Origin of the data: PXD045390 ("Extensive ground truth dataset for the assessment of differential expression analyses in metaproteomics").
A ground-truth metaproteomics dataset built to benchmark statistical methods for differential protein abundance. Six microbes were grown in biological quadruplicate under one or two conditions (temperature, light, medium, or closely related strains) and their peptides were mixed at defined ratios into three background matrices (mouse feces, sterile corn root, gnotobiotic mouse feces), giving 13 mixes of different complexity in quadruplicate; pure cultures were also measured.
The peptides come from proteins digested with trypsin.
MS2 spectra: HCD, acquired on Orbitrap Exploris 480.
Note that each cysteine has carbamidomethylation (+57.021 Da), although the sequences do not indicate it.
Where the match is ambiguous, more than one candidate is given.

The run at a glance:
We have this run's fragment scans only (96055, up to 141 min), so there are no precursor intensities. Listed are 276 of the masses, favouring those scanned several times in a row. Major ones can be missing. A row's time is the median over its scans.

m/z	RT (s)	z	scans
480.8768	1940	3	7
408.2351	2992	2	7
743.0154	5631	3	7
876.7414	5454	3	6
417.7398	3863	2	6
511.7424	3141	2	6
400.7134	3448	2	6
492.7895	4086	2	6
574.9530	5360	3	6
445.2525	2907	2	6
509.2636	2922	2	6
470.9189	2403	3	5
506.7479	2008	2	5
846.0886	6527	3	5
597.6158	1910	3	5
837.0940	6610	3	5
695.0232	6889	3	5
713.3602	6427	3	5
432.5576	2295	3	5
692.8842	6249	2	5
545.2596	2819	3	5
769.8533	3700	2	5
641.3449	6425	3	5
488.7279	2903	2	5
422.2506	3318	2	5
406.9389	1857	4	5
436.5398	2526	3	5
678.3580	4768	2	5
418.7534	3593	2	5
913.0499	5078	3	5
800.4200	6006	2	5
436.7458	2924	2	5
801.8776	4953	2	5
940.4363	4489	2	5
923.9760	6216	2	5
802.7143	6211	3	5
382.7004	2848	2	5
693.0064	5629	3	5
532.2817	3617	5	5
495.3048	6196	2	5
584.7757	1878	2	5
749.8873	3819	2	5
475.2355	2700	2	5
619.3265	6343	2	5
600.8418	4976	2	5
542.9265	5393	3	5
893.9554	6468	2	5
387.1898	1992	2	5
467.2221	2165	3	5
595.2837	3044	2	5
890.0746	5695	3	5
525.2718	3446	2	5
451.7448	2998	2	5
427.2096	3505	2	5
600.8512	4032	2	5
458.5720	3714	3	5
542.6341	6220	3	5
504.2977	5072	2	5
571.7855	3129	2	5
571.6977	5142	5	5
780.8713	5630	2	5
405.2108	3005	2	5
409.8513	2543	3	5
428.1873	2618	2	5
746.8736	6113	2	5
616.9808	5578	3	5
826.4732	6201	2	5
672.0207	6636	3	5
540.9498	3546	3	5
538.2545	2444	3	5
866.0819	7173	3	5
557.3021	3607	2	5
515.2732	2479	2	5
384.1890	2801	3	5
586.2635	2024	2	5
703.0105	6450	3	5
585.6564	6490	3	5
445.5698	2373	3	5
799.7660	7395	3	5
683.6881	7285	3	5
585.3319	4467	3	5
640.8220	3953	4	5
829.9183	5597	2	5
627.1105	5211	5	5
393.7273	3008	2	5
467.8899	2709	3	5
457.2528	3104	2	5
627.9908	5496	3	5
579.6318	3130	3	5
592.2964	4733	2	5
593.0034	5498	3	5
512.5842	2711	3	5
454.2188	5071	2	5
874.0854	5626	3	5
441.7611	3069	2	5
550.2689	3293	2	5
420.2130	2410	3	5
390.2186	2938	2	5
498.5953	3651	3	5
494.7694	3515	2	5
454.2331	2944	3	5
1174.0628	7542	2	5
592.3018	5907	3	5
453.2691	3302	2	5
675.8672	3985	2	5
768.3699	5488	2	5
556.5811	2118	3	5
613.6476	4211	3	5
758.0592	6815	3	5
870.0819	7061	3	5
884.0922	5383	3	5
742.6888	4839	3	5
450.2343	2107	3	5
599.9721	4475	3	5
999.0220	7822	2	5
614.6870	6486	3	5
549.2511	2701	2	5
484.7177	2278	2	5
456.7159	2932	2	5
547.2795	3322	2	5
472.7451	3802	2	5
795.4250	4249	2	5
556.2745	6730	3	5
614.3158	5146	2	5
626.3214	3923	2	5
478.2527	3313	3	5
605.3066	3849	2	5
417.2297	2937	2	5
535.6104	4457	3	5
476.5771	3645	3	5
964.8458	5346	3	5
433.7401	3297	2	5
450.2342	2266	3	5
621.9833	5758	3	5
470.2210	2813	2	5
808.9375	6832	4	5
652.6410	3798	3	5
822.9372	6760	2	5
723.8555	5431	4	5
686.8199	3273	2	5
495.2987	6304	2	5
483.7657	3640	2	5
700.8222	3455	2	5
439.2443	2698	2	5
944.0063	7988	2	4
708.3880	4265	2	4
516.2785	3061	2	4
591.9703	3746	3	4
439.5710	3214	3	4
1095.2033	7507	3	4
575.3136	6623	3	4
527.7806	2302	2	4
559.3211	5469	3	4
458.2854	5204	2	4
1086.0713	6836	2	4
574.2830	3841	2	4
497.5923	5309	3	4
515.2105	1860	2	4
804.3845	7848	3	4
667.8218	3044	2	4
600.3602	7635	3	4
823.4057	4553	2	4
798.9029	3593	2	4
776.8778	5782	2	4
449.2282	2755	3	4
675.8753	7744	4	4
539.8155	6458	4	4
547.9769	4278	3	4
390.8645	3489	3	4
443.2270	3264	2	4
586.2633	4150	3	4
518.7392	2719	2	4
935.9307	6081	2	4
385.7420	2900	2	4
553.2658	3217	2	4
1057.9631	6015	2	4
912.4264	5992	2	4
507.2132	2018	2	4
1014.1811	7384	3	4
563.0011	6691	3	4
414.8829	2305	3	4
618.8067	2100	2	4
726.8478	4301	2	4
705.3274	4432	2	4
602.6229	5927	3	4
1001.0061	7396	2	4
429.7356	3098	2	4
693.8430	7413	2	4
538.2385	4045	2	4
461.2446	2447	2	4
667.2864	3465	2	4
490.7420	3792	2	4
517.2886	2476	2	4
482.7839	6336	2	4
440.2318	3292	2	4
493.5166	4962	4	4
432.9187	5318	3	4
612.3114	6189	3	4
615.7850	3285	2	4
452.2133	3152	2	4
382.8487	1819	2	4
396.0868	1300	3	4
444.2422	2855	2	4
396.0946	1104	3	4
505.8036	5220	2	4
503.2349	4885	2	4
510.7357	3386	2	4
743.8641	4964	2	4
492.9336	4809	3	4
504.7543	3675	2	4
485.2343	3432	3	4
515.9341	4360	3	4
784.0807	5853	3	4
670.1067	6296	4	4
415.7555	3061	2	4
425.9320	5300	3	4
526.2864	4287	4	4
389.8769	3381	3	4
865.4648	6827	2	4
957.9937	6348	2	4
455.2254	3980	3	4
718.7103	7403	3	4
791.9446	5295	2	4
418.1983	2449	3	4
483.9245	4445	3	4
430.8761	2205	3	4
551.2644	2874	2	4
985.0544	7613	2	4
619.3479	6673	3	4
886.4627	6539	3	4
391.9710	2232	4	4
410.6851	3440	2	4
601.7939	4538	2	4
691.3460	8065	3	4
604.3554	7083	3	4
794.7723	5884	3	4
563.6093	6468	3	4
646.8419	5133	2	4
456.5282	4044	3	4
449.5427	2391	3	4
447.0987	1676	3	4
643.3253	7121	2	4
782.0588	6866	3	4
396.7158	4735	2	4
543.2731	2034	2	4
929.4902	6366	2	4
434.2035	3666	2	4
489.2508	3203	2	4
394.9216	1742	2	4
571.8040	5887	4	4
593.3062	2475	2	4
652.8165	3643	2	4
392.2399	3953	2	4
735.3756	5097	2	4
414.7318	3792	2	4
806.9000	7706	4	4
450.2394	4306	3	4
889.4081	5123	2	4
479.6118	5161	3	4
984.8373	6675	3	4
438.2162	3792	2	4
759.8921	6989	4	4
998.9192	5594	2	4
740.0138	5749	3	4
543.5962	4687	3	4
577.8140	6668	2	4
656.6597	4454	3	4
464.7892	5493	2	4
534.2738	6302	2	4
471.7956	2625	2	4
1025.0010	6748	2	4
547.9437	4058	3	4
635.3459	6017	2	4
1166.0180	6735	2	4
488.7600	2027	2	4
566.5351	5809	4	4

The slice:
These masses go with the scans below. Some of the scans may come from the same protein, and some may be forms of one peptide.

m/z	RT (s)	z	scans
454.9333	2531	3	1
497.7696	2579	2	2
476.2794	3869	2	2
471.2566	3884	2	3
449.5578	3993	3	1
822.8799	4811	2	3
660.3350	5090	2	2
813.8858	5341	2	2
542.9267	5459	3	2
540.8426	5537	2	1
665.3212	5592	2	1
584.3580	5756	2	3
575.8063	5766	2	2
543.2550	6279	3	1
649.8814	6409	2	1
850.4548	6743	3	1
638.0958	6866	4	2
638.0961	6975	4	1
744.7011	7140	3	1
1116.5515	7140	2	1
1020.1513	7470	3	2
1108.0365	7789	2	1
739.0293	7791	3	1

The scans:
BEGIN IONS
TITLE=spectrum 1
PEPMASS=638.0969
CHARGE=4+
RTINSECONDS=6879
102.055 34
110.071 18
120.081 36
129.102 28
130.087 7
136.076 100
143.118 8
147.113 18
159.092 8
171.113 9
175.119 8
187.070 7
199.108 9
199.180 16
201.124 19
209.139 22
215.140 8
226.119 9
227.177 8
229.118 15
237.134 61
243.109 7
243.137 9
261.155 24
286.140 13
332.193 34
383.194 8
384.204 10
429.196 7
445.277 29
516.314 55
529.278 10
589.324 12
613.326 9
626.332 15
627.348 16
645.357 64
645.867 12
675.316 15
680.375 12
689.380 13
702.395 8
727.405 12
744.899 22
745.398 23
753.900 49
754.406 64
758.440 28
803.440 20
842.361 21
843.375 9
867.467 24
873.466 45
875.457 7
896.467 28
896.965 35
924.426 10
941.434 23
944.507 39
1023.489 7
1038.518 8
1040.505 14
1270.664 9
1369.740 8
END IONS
Peptide call: HVFLEKPPGATLSEVADLEALANK (secure)
From: GFO/IDH/MocA family oxidoreductase (RL1574, Q1MIZ1, Rhizobium johnstonii)
Assignments: 102.055 is immonium E, 110.071 is immonium H, 120.081 is immonium F, 129.102 is y1-H2O, 130.087 is y1-NH3, 143.118 is VA-CO internal, 147.113 is y1, 171.113 is VA internal, 187.070 is AD internal, 201.124 is LS internal, 209.139 is a2, 215.140 is TL internal, 226.119 is PGA internal, 229.118 is EV internal, 237.134 is b2, 261.155 is y2, 286.140 is VAD internal, 332.193 is y3, 384.204 is b3, 429.196 is ADLE internal, 445.277 is y4, 516.314 is y5, 589.324 is b11^2, 626.332 is b5, 627.348 is y6-H2O, 645.357 is y6, 645.867 is b12^2, 680.375 is b13-H2O^2, 689.380 is b13^2, 744.899 is b14-H2O^2, 745.398 is b14-H2O^2 13C, 753.900 is b14^2, 754.406 is b14^2 13C, 758.440 is y7, 803.440 is b15^2, 873.466 is y8, 896.467 is b17^2, 896.965 is b17^2 13C, 944.507 is y9

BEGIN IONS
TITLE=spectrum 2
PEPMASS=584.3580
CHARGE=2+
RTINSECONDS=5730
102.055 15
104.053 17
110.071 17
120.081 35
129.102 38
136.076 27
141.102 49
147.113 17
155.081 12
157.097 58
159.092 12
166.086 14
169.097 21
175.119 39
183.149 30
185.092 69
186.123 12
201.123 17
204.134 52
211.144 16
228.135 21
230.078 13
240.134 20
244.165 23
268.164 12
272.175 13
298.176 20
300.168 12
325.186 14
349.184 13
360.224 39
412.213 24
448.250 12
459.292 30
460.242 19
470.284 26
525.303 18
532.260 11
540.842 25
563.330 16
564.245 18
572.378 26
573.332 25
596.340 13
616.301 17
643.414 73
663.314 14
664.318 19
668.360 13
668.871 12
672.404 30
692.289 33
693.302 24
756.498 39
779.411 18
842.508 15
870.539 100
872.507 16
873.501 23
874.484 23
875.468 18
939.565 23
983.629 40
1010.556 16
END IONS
Peptide call: SPINLAIVGVGK (secure)
From: GFO/IDH/MocA family oxidoreductase (RL1574, Q1MIZ1, Rhizobium johnstonii)
Assignments: 129.102 is y1-H2O, 147.113 is y1, 157.097 is a2, 183.149 is PI-CO internal, 185.092 is b2, 186.123 is y2-H2O, 204.134 is y2, 211.144 is PI internal, 228.135 is IN internal, 298.176 is b3, 325.186 is PIN internal, 360.224 is y4, 459.292 is y5, 525.303 is b5, 540.842 is y11^2, 572.378 is y6, 596.340 is b6, 643.414 is y7, 756.498 is y8, 870.539 is y9, 983.629 is y10
Another precursor seems to contribute: DNPGLVLGLDR, 2+, precursor 584.82. Ions: 175.119 is y1, 230.078 is b2, 573.332 is y5, 672.404 is y6, 842.508 is y8, 939.565 is y9

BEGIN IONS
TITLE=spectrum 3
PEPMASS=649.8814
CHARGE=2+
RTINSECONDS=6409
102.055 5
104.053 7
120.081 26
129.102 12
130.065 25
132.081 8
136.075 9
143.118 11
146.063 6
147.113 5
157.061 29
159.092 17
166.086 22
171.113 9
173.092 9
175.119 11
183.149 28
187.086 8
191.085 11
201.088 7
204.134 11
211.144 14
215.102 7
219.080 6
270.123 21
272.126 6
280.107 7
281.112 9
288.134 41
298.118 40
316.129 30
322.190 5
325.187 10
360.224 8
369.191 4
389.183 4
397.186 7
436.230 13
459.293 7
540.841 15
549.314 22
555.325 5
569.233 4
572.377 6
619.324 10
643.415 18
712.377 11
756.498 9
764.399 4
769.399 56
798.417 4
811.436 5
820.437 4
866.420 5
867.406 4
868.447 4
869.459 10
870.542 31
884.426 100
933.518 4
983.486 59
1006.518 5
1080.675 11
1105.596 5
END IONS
Relative to scan 2, the neutral mass is about 131.05 Da heavier. The peaks in common include that scan's y2, y4, y5, y6, y7, y8, y9 and y11^2.
Peptide call: MSPINLAIVGVGK (secure)
From: GFO/IDH/MocA family oxidoreductase (RL1574, Q1MIZ1, Rhizobium johnstonii)
Assignments: 104.053 is immonium M, 129.102 is y1-H2O, 147.113 is y1, 191.085 is a2, 204.134 is y2, 219.080 is b2, 288.134 is a3, 316.129 is b3, 325.187 is PIN internal, 360.224 is y4, 459.293 is y5, 540.841 is y11^2, 572.377 is y6, 643.415 is y7, 756.498 is y8, 870.542 is y9, 1080.675 is y11
Another precursor seems to contribute: EWVDGYLNFR, 2+, precursor 649.81. Ions: 175.119 is y1, 322.190 is y2, 436.230 is y3, 549.314 is y4, 712.377 is y5, 769.399 is y6, 884.426 is y7

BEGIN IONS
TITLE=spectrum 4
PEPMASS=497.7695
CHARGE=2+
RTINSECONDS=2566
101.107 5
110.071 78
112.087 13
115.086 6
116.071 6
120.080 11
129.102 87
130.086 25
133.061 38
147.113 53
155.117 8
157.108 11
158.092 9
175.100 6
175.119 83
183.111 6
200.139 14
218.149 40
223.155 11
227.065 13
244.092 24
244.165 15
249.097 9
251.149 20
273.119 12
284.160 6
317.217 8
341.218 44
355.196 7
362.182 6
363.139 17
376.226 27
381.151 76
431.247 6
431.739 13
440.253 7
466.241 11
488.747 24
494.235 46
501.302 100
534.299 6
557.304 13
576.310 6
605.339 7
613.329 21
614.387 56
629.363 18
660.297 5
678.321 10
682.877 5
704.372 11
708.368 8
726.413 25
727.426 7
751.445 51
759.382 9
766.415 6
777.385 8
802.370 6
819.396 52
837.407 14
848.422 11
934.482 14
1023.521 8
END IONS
Peptide call: DQHLPSVAK (secure)
From: GFO/IDH/MocA family oxidoreductase (RL1574, Q1MIZ1, Rhizobium johnstonii)
Assignments: 101.107 is immonium K, 110.071 is immonium H, 129.102 is y1-H2O, 130.086 is y1-NH3, 147.113 is y1, 218.149 is y2, 223.155 is HL-CO internal, 227.065 is b2-NH3, 244.092 is b2, 251.149 is HL internal, 284.160 is PSV internal, 317.217 is y3, 355.196 is PSVA internal, 363.139 is b3-H2O, 376.226 is y7^2, 381.151 is b3, 431.247 is y8-H2O^2, 431.739 is y8-NH3^2, 440.253 is y8^2, 466.241 is a4, 494.235 is b4, 501.302 is y5, 614.387 is y6, 678.321 is b6, 751.445 is y7, 759.382 is b7-H2O, 777.385 is b7, 848.422 is b8
Another precursor seems to contribute: KATSGLAHLSANPPK, 3+, precursor 497.95. Ions: 200.139 is b2, 244.165 is y2, 341.218 is y3, 613.329 is y6, 629.363 is b7, 726.413 is y7, 766.415 is b8

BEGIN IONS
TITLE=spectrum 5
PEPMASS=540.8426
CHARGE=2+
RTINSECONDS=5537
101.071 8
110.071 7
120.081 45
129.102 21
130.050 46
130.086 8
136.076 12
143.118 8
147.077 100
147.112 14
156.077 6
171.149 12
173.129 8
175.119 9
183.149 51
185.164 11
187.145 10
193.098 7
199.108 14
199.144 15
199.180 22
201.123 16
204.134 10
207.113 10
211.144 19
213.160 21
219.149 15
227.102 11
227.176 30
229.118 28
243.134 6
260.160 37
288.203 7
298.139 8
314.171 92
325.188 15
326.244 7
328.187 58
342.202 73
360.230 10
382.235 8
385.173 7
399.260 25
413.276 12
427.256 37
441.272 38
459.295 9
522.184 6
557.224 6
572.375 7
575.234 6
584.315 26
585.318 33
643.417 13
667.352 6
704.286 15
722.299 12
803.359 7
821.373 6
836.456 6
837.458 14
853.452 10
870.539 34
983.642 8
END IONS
Relative to scan 2, the neutral mass is about 87.03 Da lighter. Recurring here: that scan's y1, y2, y4, y5, y6, y7, y9 and y10. Shifted by that mass: that scan's b3 to 211.144 (b2 here).
Peptide call: PINLAIVGVGK (secure)
From: GFO/IDH/MocA family oxidoreductase (RL1574, Q1MIZ1, Rhizobium johnstonii)
Assignments: 129.102 is y1-H2O, 130.086 is y1-NH3, 147.112 is y1, 183.149 is a2, 204.134 is y2, 211.144 is b2, 325.188 is b3, 360.230 is y4, 427.256 is y9-NH3^2, 459.295 is y5, 572.375 is y6, 643.417 is y7, 870.539 is y9, 983.642 is y10

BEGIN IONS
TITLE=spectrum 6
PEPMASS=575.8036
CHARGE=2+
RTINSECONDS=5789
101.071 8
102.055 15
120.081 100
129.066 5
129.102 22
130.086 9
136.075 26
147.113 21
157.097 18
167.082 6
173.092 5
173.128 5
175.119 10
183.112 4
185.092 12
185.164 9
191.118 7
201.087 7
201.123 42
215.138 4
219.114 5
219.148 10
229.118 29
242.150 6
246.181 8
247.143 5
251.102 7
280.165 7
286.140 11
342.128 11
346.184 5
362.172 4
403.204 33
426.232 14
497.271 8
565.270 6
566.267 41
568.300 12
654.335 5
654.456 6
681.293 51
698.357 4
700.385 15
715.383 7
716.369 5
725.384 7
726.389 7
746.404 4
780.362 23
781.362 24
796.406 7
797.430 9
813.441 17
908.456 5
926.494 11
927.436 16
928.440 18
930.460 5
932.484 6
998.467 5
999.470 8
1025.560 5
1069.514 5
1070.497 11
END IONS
Peptide call: unknown
Several fragments fit a peptide of similar m/z: VEPSLQAAFVDYGGNR, 3+, precursor 574.95. Ions: 175.119 is y1, 229.118 is b2, 346.184 is y3, 403.204 is y4, 566.267 is y5, 681.293 is y6, 725.384 is b7, 780.362 is y7, 927.436 is y8, 998.467 is y9

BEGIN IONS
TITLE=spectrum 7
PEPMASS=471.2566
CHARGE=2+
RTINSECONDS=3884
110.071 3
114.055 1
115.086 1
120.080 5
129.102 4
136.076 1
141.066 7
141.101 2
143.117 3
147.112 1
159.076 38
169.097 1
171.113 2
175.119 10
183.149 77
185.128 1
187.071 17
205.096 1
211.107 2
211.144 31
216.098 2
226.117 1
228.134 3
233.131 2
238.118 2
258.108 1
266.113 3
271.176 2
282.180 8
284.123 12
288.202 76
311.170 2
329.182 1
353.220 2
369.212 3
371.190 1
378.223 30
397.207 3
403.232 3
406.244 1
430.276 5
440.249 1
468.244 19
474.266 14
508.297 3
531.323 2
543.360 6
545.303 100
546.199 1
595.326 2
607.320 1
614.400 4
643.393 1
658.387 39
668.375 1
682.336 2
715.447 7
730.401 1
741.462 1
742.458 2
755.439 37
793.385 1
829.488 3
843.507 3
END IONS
Peptide call: DAPIAADIR (secure)
From: GFO/IDH/MocA family oxidoreductase (RL1574, Q1MIZ1, Rhizobium johnstonii)
Assignments: 141.101 is AP-CO internal, 159.076 is a2, 169.097 is AP internal, 175.119 is y1, 183.149 is PI-CO internal, 185.128 is IA internal, 187.071 is b2, 211.144 is PI internal, 258.108 is AAD internal, 266.113 is b3-H2O, 271.176 is y2-NH3, 282.180 is API internal, 284.123 is b3, 288.202 is y2, 353.220 is APIA internal, 369.212 is a4, 371.190 is IAAD internal, 378.223 is y7^2, 397.207 is b4, 403.232 is y3, 440.249 is a5, 468.244 is b5, 474.266 is y4, 545.303 is y5, 658.387 is y6, 755.439 is y7
Another precursor seems to contribute: LNTAIAAIR, 2+, precursor 471.79. Ions: 228.134 is b2, 329.182 is b3, 430.276 is y4, 543.360 is y5, 614.400 is y6, 715.447 is y7, 829.488 is y8

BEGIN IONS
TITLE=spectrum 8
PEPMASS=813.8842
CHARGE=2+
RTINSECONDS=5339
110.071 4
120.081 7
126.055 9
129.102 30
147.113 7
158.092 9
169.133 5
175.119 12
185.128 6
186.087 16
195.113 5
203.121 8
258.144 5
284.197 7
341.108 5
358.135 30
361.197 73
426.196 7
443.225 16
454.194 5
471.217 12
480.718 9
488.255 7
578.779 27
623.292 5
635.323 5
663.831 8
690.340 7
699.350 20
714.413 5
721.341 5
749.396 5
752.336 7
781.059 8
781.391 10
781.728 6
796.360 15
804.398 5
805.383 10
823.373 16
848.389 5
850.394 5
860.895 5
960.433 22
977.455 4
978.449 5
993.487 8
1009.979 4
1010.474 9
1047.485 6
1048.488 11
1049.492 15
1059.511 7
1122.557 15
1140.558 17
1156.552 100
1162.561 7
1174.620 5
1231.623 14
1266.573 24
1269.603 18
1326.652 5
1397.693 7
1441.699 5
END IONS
Peptide call: NADGLPVHAEFDWR (secure)
From: GFO/IDH/MocA family oxidoreductase (RL1574, Q1MIZ1, Rhizobium johnstonii)
Assignments: 110.071 is immonium H, 120.081 is immonium F, 158.092 is a2, 175.119 is y1, 186.087 is b2, 341.108 is b4-NH3, 358.135 is b4, 361.197 is y2, 443.225 is a5, 454.194 is b5-NH3, 471.217 is b5, 480.718 is y7^2, 578.779 is y9^2, 623.292 is y4, 635.323 is y10^2, 663.831 is y11^2, 721.341 is y12^2, 752.336 is y5, 804.398 is b8, 823.373 is y6, 960.433 is y7, 1156.552 is y9, 1266.573 is b12, 1326.652 is y11
Another precursor seems to contribute: MVKEFEDAAFALEK, 2+, precursor 814.40. Ions: 147.113 is y1, 488.255 is b4, 993.487 is y9, 1140.558 is y10, 1269.603 is y11, 1397.693 is y12

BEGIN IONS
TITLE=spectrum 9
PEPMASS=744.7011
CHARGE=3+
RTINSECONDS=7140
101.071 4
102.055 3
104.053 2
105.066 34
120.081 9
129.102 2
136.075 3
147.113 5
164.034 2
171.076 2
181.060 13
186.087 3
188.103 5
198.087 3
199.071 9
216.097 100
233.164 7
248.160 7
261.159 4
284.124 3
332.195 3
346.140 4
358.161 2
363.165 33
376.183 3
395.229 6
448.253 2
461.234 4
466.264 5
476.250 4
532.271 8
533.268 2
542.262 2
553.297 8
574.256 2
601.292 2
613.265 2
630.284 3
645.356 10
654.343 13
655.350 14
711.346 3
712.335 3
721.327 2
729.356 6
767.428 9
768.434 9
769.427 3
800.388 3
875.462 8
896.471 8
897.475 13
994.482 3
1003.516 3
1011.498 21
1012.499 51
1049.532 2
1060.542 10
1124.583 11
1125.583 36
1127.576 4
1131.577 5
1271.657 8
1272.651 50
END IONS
Peptide call: QSWDIVAETAAGQMVLAEGGAK (secure)
From: GFO/IDH/MocA family oxidoreductase (RL1574, Q1MIZ1, Rhizobium johnstonii)
Assignments: 101.071 is a1, 102.055 is immonium E, 104.053 is immonium M, 129.102 is y1-H2O, 147.113 is y1, 186.087 is GGA internal, 188.103 is a2, 198.087 is b2-H2O, 199.071 is b2-NH3, 216.097 is b2, 332.195 is y4, 461.234 is y5, 532.271 is y6, 613.265 is b5-NH3, 630.284 is b5, 645.356 is y7, 711.346 is b6-H2O, 712.335 is b6-NH3, 729.356 is b6, 800.388 is b7, 875.462 is y9, 1003.516 is y10, 1060.542 is y11, 1131.577 is y12
Another precursor seems to contribute: SQFLDEITSAFTK, 2+, precursor 743.87. Ions: 248.160 is y2, 363.165 is b3, 395.229 is y3, 466.264 is y4, 476.250 is b4, 553.297 is y5, 654.343 is y6, 767.428 is y7, 896.471 is y8, 1011.498 is y9, 1124.583 is y10, 1271.657 is y11

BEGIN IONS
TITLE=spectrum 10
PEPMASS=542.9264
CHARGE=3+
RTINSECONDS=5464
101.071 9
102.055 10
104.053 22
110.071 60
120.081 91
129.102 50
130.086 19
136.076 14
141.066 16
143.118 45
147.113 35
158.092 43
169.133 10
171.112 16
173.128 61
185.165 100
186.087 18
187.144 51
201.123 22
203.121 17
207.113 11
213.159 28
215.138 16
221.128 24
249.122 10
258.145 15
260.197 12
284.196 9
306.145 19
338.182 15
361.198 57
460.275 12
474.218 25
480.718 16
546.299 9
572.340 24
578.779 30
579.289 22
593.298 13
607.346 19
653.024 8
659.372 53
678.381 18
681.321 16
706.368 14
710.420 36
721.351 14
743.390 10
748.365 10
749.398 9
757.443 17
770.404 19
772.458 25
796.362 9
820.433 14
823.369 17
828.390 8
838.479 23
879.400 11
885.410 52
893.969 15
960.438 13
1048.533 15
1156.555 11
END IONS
Same neutral mass as scan 8, at another charge, but 2 min later. The peaks in common include scan 8's b2, y2, y6, y7, y7^2, y9, y9^2 and y12^2.
Peptide call: NADGLPVHAEFDWR (probable)
From: GFO/IDH/MocA family oxidoreductase (RL1574, Q1MIZ1, Rhizobium johnstonii)
Assignments: 102.055 is immonium E, 110.071 is immonium H, 120.081 is immonium F, 158.092 is a2, 186.087 is b2, 361.198 is y2, 480.718 is y7^2, 578.779 is y9^2, 721.351 is y12^2, 823.369 is y6, 960.438 is y7, 1156.555 is y9

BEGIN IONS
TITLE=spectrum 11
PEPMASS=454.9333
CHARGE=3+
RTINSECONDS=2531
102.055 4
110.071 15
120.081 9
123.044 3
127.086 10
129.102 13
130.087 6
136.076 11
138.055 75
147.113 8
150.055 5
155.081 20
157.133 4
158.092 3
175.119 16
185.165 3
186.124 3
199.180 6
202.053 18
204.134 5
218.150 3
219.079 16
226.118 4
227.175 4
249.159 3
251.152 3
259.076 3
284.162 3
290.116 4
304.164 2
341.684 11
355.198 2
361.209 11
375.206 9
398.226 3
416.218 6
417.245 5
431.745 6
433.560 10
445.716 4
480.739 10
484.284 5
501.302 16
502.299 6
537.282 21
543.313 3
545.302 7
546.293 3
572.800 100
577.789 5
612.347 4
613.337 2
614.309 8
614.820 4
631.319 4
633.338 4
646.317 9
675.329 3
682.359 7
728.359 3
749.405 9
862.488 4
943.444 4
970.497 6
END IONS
Compared with scan 4, this peptide measures about 368.25 Da heavier. Shared peaks include scan 4's y1, y2 and y5. Shifted by that mass: scan 4's b2 to 612.347 (b5 here), b3 to 749.405 (b6 here), b4 to 862.488 (b7 here).
Peptide call: IVRDQHLPSVAK (secure)
From: GFO/IDH/MocA family oxidoreductase (RL1574, Q1MIZ1, Rhizobium johnstonii)
Assignments: 110.071 is immonium H, 129.102 is y1-H2O, 130.087 is y1-NH3, 147.113 is y1, 185.165 is a2, 218.150 is y2, 251.152 is y5^2, 375.206 is b6^2, 431.745 is b7^2, 484.284 is b4, 501.302 is y5, 612.347 is b5, 749.405 is b6, 862.488 is b7

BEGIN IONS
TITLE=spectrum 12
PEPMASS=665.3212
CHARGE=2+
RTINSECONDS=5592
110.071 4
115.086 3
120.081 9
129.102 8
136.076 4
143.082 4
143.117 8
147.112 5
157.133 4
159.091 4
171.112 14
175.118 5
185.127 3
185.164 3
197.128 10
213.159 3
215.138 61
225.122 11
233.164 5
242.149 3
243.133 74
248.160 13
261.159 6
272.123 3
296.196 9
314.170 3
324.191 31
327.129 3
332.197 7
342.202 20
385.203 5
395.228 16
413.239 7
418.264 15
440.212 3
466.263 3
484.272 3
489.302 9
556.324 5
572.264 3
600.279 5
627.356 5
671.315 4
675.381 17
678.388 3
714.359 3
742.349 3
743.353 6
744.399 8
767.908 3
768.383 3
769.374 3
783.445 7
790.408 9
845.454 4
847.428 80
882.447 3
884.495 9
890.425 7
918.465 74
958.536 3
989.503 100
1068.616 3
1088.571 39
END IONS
Peptide call: [Gln->pyro-Glu]-QGASLFASWHSR (probable)
From: GFO/IDH/MocA family oxidoreductase (RL1574, Q1MIZ1, Rhizobium johnstonii)
Assignments: 110.071 is immonium H, 120.081 is immonium F, 159.091 is immonium W, 175.118 is y1, 327.129 is b4, 440.212 is b5, 743.353 is y6, 890.425 is y7
Another precursor seems to contribute: ELVAAGDWAGITK, 2+, precursor 665.85. Ions: 147.112 is y1, 243.133 is b2, 248.160 is y2, 342.202 is b3, 413.239 is b4, 418.264 is y4, 484.272 is b5, 489.302 is y5, 675.381 is y6, 790.408 is y7, 847.428 is y8, 918.465 is y9, 989.503 is y10, 1088.571 is y11

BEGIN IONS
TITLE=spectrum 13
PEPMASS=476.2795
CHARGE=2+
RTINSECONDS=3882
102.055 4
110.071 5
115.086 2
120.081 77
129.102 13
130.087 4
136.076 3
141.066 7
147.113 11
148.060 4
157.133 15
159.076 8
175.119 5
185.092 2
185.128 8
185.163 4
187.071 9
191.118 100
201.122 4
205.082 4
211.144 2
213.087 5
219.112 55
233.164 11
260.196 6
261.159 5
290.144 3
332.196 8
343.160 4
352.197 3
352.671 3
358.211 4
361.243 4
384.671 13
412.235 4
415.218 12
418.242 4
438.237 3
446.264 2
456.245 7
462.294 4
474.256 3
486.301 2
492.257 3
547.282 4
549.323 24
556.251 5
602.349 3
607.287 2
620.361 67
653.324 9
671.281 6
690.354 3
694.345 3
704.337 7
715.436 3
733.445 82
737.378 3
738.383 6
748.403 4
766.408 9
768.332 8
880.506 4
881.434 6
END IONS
Peptide call: AFLASTTIK (secure)
From: GFO/IDH/MocA family oxidoreductase (RL1574, Q1MIZ1, Rhizobium johnstonii)
Assignments: 120.081 is immonium F, 129.102 is y1-H2O, 130.087 is y1-NH3, 141.066 is AS-H2O internal, 147.113 is y1, 157.133 is LA-CO internal, 159.076 is AS internal, 185.128 is LA internal, 191.118 is a2, 219.112 is b2, 233.164 is FL-CO internal, 260.196 is y2, 261.159 is FL internal, 332.196 is b3, 361.243 is y3, 462.294 is y4, 549.323 is y5, 602.349 is y6-H2O, 620.361 is y6, 715.436 is y7-H2O, 733.445 is y7, 880.506 is y8
Another precursor seems to contribute: ADITHPLGE, 2+, precursor 476.74. Ions: 148.060 is y1, 187.071 is b2, 205.082 is y2, 415.218 is y4, 653.324 is y6, 766.408 is y7, 881.434 is y8

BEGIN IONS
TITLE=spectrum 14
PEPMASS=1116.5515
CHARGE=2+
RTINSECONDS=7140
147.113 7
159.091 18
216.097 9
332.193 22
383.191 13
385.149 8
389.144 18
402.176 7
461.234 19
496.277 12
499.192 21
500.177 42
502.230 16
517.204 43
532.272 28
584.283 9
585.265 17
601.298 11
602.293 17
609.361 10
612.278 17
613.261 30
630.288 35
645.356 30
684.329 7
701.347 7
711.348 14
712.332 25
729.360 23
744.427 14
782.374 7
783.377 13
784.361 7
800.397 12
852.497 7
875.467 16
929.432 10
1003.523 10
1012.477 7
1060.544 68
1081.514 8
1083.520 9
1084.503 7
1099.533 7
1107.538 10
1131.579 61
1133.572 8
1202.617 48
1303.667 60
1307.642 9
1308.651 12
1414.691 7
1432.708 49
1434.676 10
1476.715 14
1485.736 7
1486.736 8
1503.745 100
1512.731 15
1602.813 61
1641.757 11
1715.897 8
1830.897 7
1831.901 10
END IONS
Same neutral mass as scan 9, in a different charge state and at about the same time. Shared peaks include that scan's y4, y5, y6, y7, y9, y10, y11 and y12.
Peptide call: QSWDIVAETAAGQMVLAEGGAK (secure)
From: GFO/IDH/MocA family oxidoreductase (RL1574, Q1MIZ1, Rhizobium johnstonii)
Assignments: 147.113 is y1, 159.091 is immonium W, 216.097 is b2, 332.193 is y4, 385.149 is b3-NH3, 389.144 is SWD internal, 402.176 is b3, 461.234 is y5, 499.192 is b4-H2O, 500.177 is b4-NH3, 502.230 is SWDI internal, 517.204 is b4, 532.272 is y6, 602.293 is a5, 612.278 is b5-H2O, 613.261 is b5-NH3, 630.288 is b5, 645.356 is y7, 711.348 is b6-H2O, 712.332 is b6-NH3, 729.360 is b6, 744.427 is y8, 800.397 is b7, 875.467 is y9, 929.432 is b8, 1003.523 is y10, 1012.477 is b9-H2O, 1060.544 is y11, 1107.538 is precursor-H2O^2, 1131.579 is y12, 1202.617 is y13, 1303.667 is y14, 1414.691 is y15-H2O, 1432.708 is y15, 1485.736 is y16-H2O, 1486.736 is y16-H2O 13C, 1503.745 is y16, 1602.813 is y17, 1715.897 is y18

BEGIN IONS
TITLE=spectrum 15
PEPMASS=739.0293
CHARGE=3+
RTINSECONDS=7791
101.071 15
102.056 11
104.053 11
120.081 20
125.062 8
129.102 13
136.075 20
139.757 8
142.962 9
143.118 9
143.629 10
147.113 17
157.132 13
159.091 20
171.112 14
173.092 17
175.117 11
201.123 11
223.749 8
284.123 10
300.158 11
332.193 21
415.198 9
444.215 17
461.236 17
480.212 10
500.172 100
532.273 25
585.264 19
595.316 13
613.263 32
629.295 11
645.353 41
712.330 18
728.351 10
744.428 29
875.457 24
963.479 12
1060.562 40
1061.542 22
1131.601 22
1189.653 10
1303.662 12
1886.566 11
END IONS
Relative to scan 9, the neutral mass is about 17.02 Da lighter. Recurring here: scan 9's y1, y4, y5, y6, y7, y9, y11 and y12. Shifted by that mass: scan 9's b5 to 613.263, b6 to 712.330.
Peptide call: [Gln->pyro-Glu]-QSWDIVAETAAGQMVLAEGGAK (secure)
From: GFO/IDH/MocA family oxidoreductase (RL1574, Q1MIZ1, Rhizobium johnstonii)
Assignments: 101.071 is immonium Q, 102.056 is immonium E, 104.053 is immonium M, 129.102 is y1-H2O, 143.118 is VA-CO internal, 147.113 is y1, 159.091 is immonium W, 171.112 is VA internal, 173.092 is TA internal, 201.123 is y2-NH3, 300.158 is VAE internal, 332.193 is y4, 415.198 is WDI internal, 444.215 is y5-NH3, 461.236 is y5, 500.172 is b4, 532.273 is y6, 585.264 is a5, 613.263 is b5, 645.353 is y7, 712.330 is b6, 744.428 is y8, 875.457 is y9, 1060.562 is y11, 1131.601 is y12, 1303.662 is y14

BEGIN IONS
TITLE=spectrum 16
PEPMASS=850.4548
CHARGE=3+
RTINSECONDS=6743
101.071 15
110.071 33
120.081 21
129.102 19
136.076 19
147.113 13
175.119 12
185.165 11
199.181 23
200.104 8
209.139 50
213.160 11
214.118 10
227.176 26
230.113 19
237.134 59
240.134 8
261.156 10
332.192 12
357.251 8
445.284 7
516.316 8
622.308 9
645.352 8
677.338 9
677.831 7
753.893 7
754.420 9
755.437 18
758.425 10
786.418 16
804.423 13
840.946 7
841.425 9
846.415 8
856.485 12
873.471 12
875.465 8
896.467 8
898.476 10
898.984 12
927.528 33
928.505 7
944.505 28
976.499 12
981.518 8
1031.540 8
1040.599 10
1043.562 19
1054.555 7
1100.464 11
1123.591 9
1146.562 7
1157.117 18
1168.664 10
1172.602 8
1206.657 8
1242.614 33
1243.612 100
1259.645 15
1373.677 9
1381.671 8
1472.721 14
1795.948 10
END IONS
Same neutral mass as scan 1, at another charge, but 2 min earlier. The peaks in common include that scan's y1, y2, y3, y4, y5, y6, y8 and y9.
Peptide call: HVFLEKPPGATLSEVADLEALANK (secure)
From: GFO/IDH/MocA family oxidoreductase (RL1574, Q1MIZ1, Rhizobium johnstonii)
Assignments: 110.071 is immonium H, 120.081 is immonium F, 129.102 is y1-H2O, 147.113 is y1, 209.139 is a2, 230.113 is GAT internal, 237.134 is b2, 261.156 is y2, 332.192 is y3, 445.284 is y4, 516.316 is y5, 645.352 is y6, 753.893 is b14^2, 754.420 is b6, 840.946 is y17-H2O^2, 841.425 is y17-NH3^2, 873.471 is y8, 896.467 is b17^2, 898.476 is y18^2, 898.984 is y18^2 13C, 944.505 is y9, 1043.562 is y10, 1157.117 is y22^2, 1172.602 is y11, 1206.657 is y23^2, 1242.614 is y12-NH3, 1259.645 is y12, 1795.948 is y18
Another precursor seems to contribute: FEGLHDDGATGPLAQIATPQLIER, 3+, precursor 850.44. Ions: 175.119 is y1, 755.437 is y6, 856.485 is y7, 927.528 is y8, 1100.464 is b11, 1168.664 is y10

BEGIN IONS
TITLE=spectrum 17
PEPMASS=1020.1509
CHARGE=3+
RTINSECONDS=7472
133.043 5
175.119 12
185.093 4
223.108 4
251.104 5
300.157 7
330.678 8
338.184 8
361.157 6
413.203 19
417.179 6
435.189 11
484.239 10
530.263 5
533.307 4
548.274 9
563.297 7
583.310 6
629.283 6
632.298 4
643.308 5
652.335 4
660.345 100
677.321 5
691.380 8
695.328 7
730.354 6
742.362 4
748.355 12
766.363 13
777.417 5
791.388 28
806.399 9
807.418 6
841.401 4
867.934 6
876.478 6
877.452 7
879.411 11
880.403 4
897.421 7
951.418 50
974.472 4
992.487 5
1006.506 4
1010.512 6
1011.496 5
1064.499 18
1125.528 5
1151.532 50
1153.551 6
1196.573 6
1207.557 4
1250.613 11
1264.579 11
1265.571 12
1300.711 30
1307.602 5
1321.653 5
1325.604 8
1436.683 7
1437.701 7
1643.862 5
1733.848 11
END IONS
Peptide call: SYTTIEAMLDAEPSIDAVSLCMPPQYR (secure)
From: GFO/IDH/MocA family oxidoreductase (RL1574, Q1MIZ1, Rhizobium johnstonii)
Assignments: 133.043 is immonium C(cam), 175.119 is y1, 185.093 is PS internal, 223.108 is a2, 251.104 is b2, 300.157 is LDA internal, 330.678 is y5^2, 338.184 is y2, 361.157 is SLC internal, 413.203 is PSID internal, 435.189 is b4-H2O, 484.239 is PSIDA internal, 548.274 is b5-H2O, 563.297 is y4, 583.310 is PSIDAV internal, 643.308 is y5-NH3, 660.345 is y5, 677.321 is b6-H2O, 695.328 is b6, 748.355 is b7-H2O, 766.363 is b7, 791.388 is y6, 951.418 is y7, 992.487 is b9-H2O, 1064.499 is y8, 1125.528 is b10, 1151.532 is y9, 1196.573 is b11, 1250.613 is y10, 1307.602 is b12-H2O, 1321.653 is y11, 1325.604 is b12, 1436.683 is y12, 1733.848 is y15
Another precursor seems to contribute: GAVFADAGTLFGNDVELLGSDQADGTSASLR, 3+, precursor 1018.83. Ions: 533.307 is y5, 691.380 is y7, 806.399 is y8, 1207.557 is y12, 1264.579 is y13

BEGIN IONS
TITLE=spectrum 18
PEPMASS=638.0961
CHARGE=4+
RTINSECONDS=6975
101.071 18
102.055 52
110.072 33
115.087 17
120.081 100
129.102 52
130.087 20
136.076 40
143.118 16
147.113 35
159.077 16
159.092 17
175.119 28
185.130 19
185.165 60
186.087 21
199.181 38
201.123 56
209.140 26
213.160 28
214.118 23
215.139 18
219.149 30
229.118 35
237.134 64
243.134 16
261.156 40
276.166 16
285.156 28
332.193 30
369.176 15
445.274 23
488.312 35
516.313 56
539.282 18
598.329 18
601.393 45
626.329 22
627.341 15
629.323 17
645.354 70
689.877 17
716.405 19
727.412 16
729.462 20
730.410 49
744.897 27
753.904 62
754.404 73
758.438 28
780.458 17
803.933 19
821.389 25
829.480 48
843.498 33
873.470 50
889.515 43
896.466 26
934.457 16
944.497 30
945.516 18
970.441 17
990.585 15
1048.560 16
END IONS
Same precursor as scan 1, but 2 min later. Recurring here: that scan's y2, y3, y4, y5, y6, y7, y8 and y9.
Peptide call: HVFLEKPPGATLSEVADLEALANK (secure)
From: GFO/IDH/MocA family oxidoreductase (RL1574, Q1MIZ1, Rhizobium johnstonii)
Assignments: 102.055 is immonium E, 110.072 is immonium H, 120.081 is immonium F, 129.102 is y1-H2O, 130.087 is y1-NH3, 147.113 is y1, 209.140 is a2, 237.134 is b2, 261.156 is y2, 332.193 is y3, 445.274 is y4, 516.313 is y5, 626.329 is b5, 627.341 is y6-H2O, 645.354 is y6, 744.897 is b14-H2O^2, 753.904 is b14^2, 754.404 is b14^2 13C, 758.438 is y7, 873.470 is y8, 896.466 is b17^2, 944.497 is y9

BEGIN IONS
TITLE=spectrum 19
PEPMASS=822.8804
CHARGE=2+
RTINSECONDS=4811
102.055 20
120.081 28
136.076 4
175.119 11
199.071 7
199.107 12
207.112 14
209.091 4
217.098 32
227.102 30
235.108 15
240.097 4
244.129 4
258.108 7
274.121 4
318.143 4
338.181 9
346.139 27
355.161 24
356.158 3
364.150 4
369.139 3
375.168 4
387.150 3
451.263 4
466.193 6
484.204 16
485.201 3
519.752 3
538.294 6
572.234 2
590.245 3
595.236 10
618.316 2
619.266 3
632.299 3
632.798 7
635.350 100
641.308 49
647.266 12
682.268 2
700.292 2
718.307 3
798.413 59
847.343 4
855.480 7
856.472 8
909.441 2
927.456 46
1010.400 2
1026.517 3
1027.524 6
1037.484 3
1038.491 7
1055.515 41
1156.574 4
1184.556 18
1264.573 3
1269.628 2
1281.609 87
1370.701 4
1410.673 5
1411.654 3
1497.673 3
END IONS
Peptide call: FSEPEQEYPSLYR (secure)
From: GFO/IDH/MocA family oxidoreductase (RL1574, Q1MIZ1, Rhizobium johnstonii)
Assignments: 102.055 is immonium E, 120.081 is immonium F, 136.076 is immonium Y, 175.119 is y1, 199.107 is EP-CO internal, 207.112 is a2, 209.091 is EP-H2O internal, 217.098 is b2-H2O, 227.102 is EP internal, 235.108 is b2, 240.097 is EQ-H2O internal, 258.108 is EQ internal, 338.181 is y2, 346.139 is b3-H2O, 355.161 is PEQ internal, 364.150 is b3, 369.139 is EQE-H2O internal, 387.150 is EQE internal, 451.263 is y3, 484.204 is EPEQ internal, 519.752 is y8-NH3^2, 538.294 is y4, 572.234 is b5-H2O, 590.245 is b5, 618.316 is y5-NH3, 632.299 is y10-H2O^2, 632.798 is y10-NH3^2, 635.350 is y5, 641.308 is y10^2, 647.266 is PEQEY internal, 700.292 is b6-H2O, 718.307 is b6, 798.413 is y6, 847.343 is b7, 909.441 is y7-H2O, 927.456 is y7, 1010.400 is b8, 1038.491 is y8-NH3, 1055.515 is y8, 1184.556 is y9, 1264.573 is y10-NH3, 1281.609 is y10, 1497.673 is y12

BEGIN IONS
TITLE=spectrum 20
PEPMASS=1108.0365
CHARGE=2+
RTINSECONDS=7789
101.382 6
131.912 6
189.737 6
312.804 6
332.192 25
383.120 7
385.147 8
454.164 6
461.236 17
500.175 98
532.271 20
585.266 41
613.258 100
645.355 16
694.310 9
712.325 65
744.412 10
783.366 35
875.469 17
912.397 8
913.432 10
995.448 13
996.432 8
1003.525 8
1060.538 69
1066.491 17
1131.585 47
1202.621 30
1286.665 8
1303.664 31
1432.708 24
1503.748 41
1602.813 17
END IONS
The same neutral mass as scan 15, in a different charge state and at about the same time. Recurring here: scan 15's y5, y6, y7, y8, y9, y11, y12 and y14.
Peptide call: [Gln->pyro-Glu]-QSWDIVAETAAGQMVLAEGGAK (secure)
From: GFO/IDH/MocA family oxidoreductase (RL1574, Q1MIZ1, Rhizobium johnstonii)
Assignments: 332.192 is y4, 385.147 is b3, 461.236 is y5, 500.175 is b4, 532.271 is y6, 585.266 is a5, 613.258 is b5, 645.355 is y7, 694.310 is b6-H2O, 712.325 is b6, 744.412 is y8, 783.366 is b7, 875.469 is y9, 912.397 is b8, 995.448 is b9-H2O, 996.432 is b9-NH3, 1003.525 is y10, 1060.538 is y11, 1066.491 is b10-H2O, 1131.585 is y12, 1202.621 is y13, 1303.664 is y14, 1432.708 is y15, 1503.748 is y16, 1602.813 is y17

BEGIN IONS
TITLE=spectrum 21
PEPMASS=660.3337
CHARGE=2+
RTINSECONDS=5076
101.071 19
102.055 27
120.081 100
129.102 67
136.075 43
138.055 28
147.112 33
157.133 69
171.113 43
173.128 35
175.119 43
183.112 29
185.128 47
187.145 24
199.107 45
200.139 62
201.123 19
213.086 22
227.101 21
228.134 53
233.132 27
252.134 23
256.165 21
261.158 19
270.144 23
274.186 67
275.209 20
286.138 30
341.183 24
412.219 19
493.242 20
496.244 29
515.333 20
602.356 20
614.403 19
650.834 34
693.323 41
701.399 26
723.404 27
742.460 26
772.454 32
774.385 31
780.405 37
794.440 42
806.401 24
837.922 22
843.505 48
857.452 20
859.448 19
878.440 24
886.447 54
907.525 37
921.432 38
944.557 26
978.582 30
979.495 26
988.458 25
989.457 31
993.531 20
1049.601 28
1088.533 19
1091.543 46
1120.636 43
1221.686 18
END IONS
Peptide call: NPDFELVATASR (uncertain); else QVGLDIAEAM[Oxidation]QK with an M+1 precursor (outside chance)
Different peptides fit this precursor.
From: GFO/IDH/MocA family oxidoreductase (RL1574, Q1MIZ1, Rhizobium johnstonii), if the peptide is right
Assignments, assuming the first: 102.055 is immonium E, 120.081 is immonium F, 175.119 is y1, 886.447 is b8, 993.531 is y9, 1091.543 is y10-NH3

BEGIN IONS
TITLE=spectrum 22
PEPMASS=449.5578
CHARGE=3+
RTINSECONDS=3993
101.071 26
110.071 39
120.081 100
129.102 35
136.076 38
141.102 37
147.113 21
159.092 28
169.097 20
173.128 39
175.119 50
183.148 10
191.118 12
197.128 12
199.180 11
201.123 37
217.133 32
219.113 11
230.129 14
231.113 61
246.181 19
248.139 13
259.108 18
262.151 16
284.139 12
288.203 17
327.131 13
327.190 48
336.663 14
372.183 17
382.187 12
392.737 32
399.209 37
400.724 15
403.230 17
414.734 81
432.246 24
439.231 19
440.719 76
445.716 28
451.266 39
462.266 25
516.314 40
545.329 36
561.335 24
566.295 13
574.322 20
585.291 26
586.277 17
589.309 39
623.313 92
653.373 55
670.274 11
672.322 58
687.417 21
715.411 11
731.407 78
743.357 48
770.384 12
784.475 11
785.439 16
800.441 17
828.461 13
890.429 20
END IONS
Compared with scan 12, the neutral mass is about 17.02 Da heavier. The peaks in common include that scan's y1, y6 and y7.
Peptide call: QGASLFASWHSR (secure)
From: GFO/IDH/MocA family oxidoreductase (RL1574, Q1MIZ1, Rhizobium johnstonii)
Assignments: 101.071 is a1, 110.071 is immonium H, 120.081 is immonium F, 159.092 is immonium W, 175.119 is y1, 262.151 is y2, 284.139 is y4-H2O^2, 327.131 is b4-NH3, 336.663 is y5^2, 372.183 is y6^2, 382.187 is y3-NH3, 399.209 is y3, 439.231 is b5-H2O, 445.716 is y7^2, 585.291 is y4, 672.322 is y5, 743.357 is y6, 890.429 is y7

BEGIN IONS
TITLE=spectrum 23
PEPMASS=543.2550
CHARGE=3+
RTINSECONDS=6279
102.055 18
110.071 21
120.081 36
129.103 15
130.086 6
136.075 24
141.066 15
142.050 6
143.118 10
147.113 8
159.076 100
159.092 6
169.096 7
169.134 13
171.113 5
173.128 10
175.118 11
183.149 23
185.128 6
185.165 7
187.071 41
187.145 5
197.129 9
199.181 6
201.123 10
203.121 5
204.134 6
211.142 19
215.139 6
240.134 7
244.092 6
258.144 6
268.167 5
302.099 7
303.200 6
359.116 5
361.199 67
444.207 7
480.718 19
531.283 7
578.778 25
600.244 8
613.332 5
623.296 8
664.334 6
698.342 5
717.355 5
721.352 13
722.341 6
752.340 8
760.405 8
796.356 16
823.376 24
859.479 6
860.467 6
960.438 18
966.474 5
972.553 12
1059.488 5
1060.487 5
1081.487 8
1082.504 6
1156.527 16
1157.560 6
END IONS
Peptide call: DADGLPVHAEFDWR (secure)
From: GFO/IDH/MocA family oxidoreductase (RL1574, Q1MIZ1, Rhizobium johnstonii) (or a close relative)
Assignments: 102.055 is immonium E, 110.071 is immonium H, 120.081 is immonium F, 143.118 is GL-CO internal, 159.076 is a2, 159.092 is immonium W, 169.134 is PV-CO internal, 171.113 is GL internal, 175.118 is y1, 183.149 is LP-CO internal, 187.071 is b2, 197.129 is PV internal, 211.142 is LP internal, 244.092 is ADG internal, 268.167 is GLP internal, 302.099 is b3, 359.116 is b4, 361.199 is y2, 480.718 is y7^2, 578.778 is y9^2, 623.296 is y4, 721.352 is y12^2, 752.340 is y5, 823.376 is y6, 960.438 is y7, 1059.488 is y8, 1060.487 is y8 13C

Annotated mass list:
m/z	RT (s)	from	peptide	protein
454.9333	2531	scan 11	IVRDQHLPSVAK	GFO/IDH/MocA family oxidoreductase (Q1MIZ1)
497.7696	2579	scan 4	DQHLPSVAK	GFO/IDH/MocA family oxidoreductase (Q1MIZ1)
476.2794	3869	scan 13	AFLASTTIK	GFO/IDH/MocA family oxidoreductase (Q1MIZ1)
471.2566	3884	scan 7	DAPIAADIR	GFO/IDH/MocA family oxidoreductase (Q1MIZ1)
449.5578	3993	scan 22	QGASLFASWHSR	GFO/IDH/MocA family oxidoreductase (Q1MIZ1)
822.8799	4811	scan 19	FSEPEQEYPSLYR	GFO/IDH/MocA family oxidoreductase (Q1MIZ1)
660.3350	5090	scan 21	NPDFELVATASR (uncertain)	GFO/IDH/MocA family oxidoreductase (Q1MIZ1), if the peptide is right
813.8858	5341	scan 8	NADGLPVHAEFDWR	GFO/IDH/MocA family oxidoreductase (Q1MIZ1)
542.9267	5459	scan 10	NADGLPVHAEFDWR	GFO/IDH/MocA family oxidoreductase (Q1MIZ1)
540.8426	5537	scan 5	PINLAIVGVGK	GFO/IDH/MocA family oxidoreductase (Q1MIZ1)
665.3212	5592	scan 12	[Gln->pyro-Glu]-QGASLFASWHSR	GFO/IDH/MocA family oxidoreductase (Q1MIZ1)
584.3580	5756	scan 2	SPINLAIVGVGK	GFO/IDH/MocA family oxidoreductase (Q1MIZ1)
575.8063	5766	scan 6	unknown	-
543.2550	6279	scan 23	DADGLPVHAEFDWR	GFO/IDH/MocA family oxidoreductase (Q1MIZ1) (or a close relative)
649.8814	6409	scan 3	MSPINLAIVGVGK	GFO/IDH/MocA family oxidoreductase (Q1MIZ1)
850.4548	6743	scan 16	HVFLEKPPGATLSEVADLEALANK	GFO/IDH/MocA family oxidoreductase (Q1MIZ1)
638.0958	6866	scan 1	HVFLEKPPGATLSEVADLEALANK	GFO/IDH/MocA family oxidoreductase (Q1MIZ1)
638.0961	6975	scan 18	HVFLEKPPGATLSEVADLEALANK	GFO/IDH/MocA family oxidoreductase (Q1MIZ1)
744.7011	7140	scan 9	QSWDIVAETAAGQMVLAEGGAK	GFO/IDH/MocA family oxidoreductase (Q1MIZ1)
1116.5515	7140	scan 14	QSWDIVAETAAGQMVLAEGGAK	GFO/IDH/MocA family oxidoreductase (Q1MIZ1)
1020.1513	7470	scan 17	SYTTIEAMLDAEPSIDAVSLCMPPQYR	GFO/IDH/MocA family oxidoreductase (Q1MIZ1)
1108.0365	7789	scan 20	[Gln->pyro-Glu]-QSWDIVAETAAGQMVLAEGGAK	GFO/IDH/MocA family oxidoreductase (Q1MIZ1)
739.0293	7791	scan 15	[Gln->pyro-Glu]-QSWDIVAETAAGQMVLAEGGAK	GFO/IDH/MocA family oxidoreductase (Q1MIZ1)

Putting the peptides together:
- Scans 1, 2, 3, 4, 5, 7, 8, 9, 10, 11, 12, 13, 14, 15, 16, 17, 18, 19, 20, 22 and 23: 14 peptides of GFO/IDH/MocA family oxidoreductase (RL1574, Q1MIZ1, Rhizobium johnstonii). These scans cover residues 1-25, 46-72, 85-120, 130-138, 199-207, 210-223, 228-249 and 258-270 of its 308 residues. 1 of the peptides could also come from a close relative. Scan 21 may belong here too.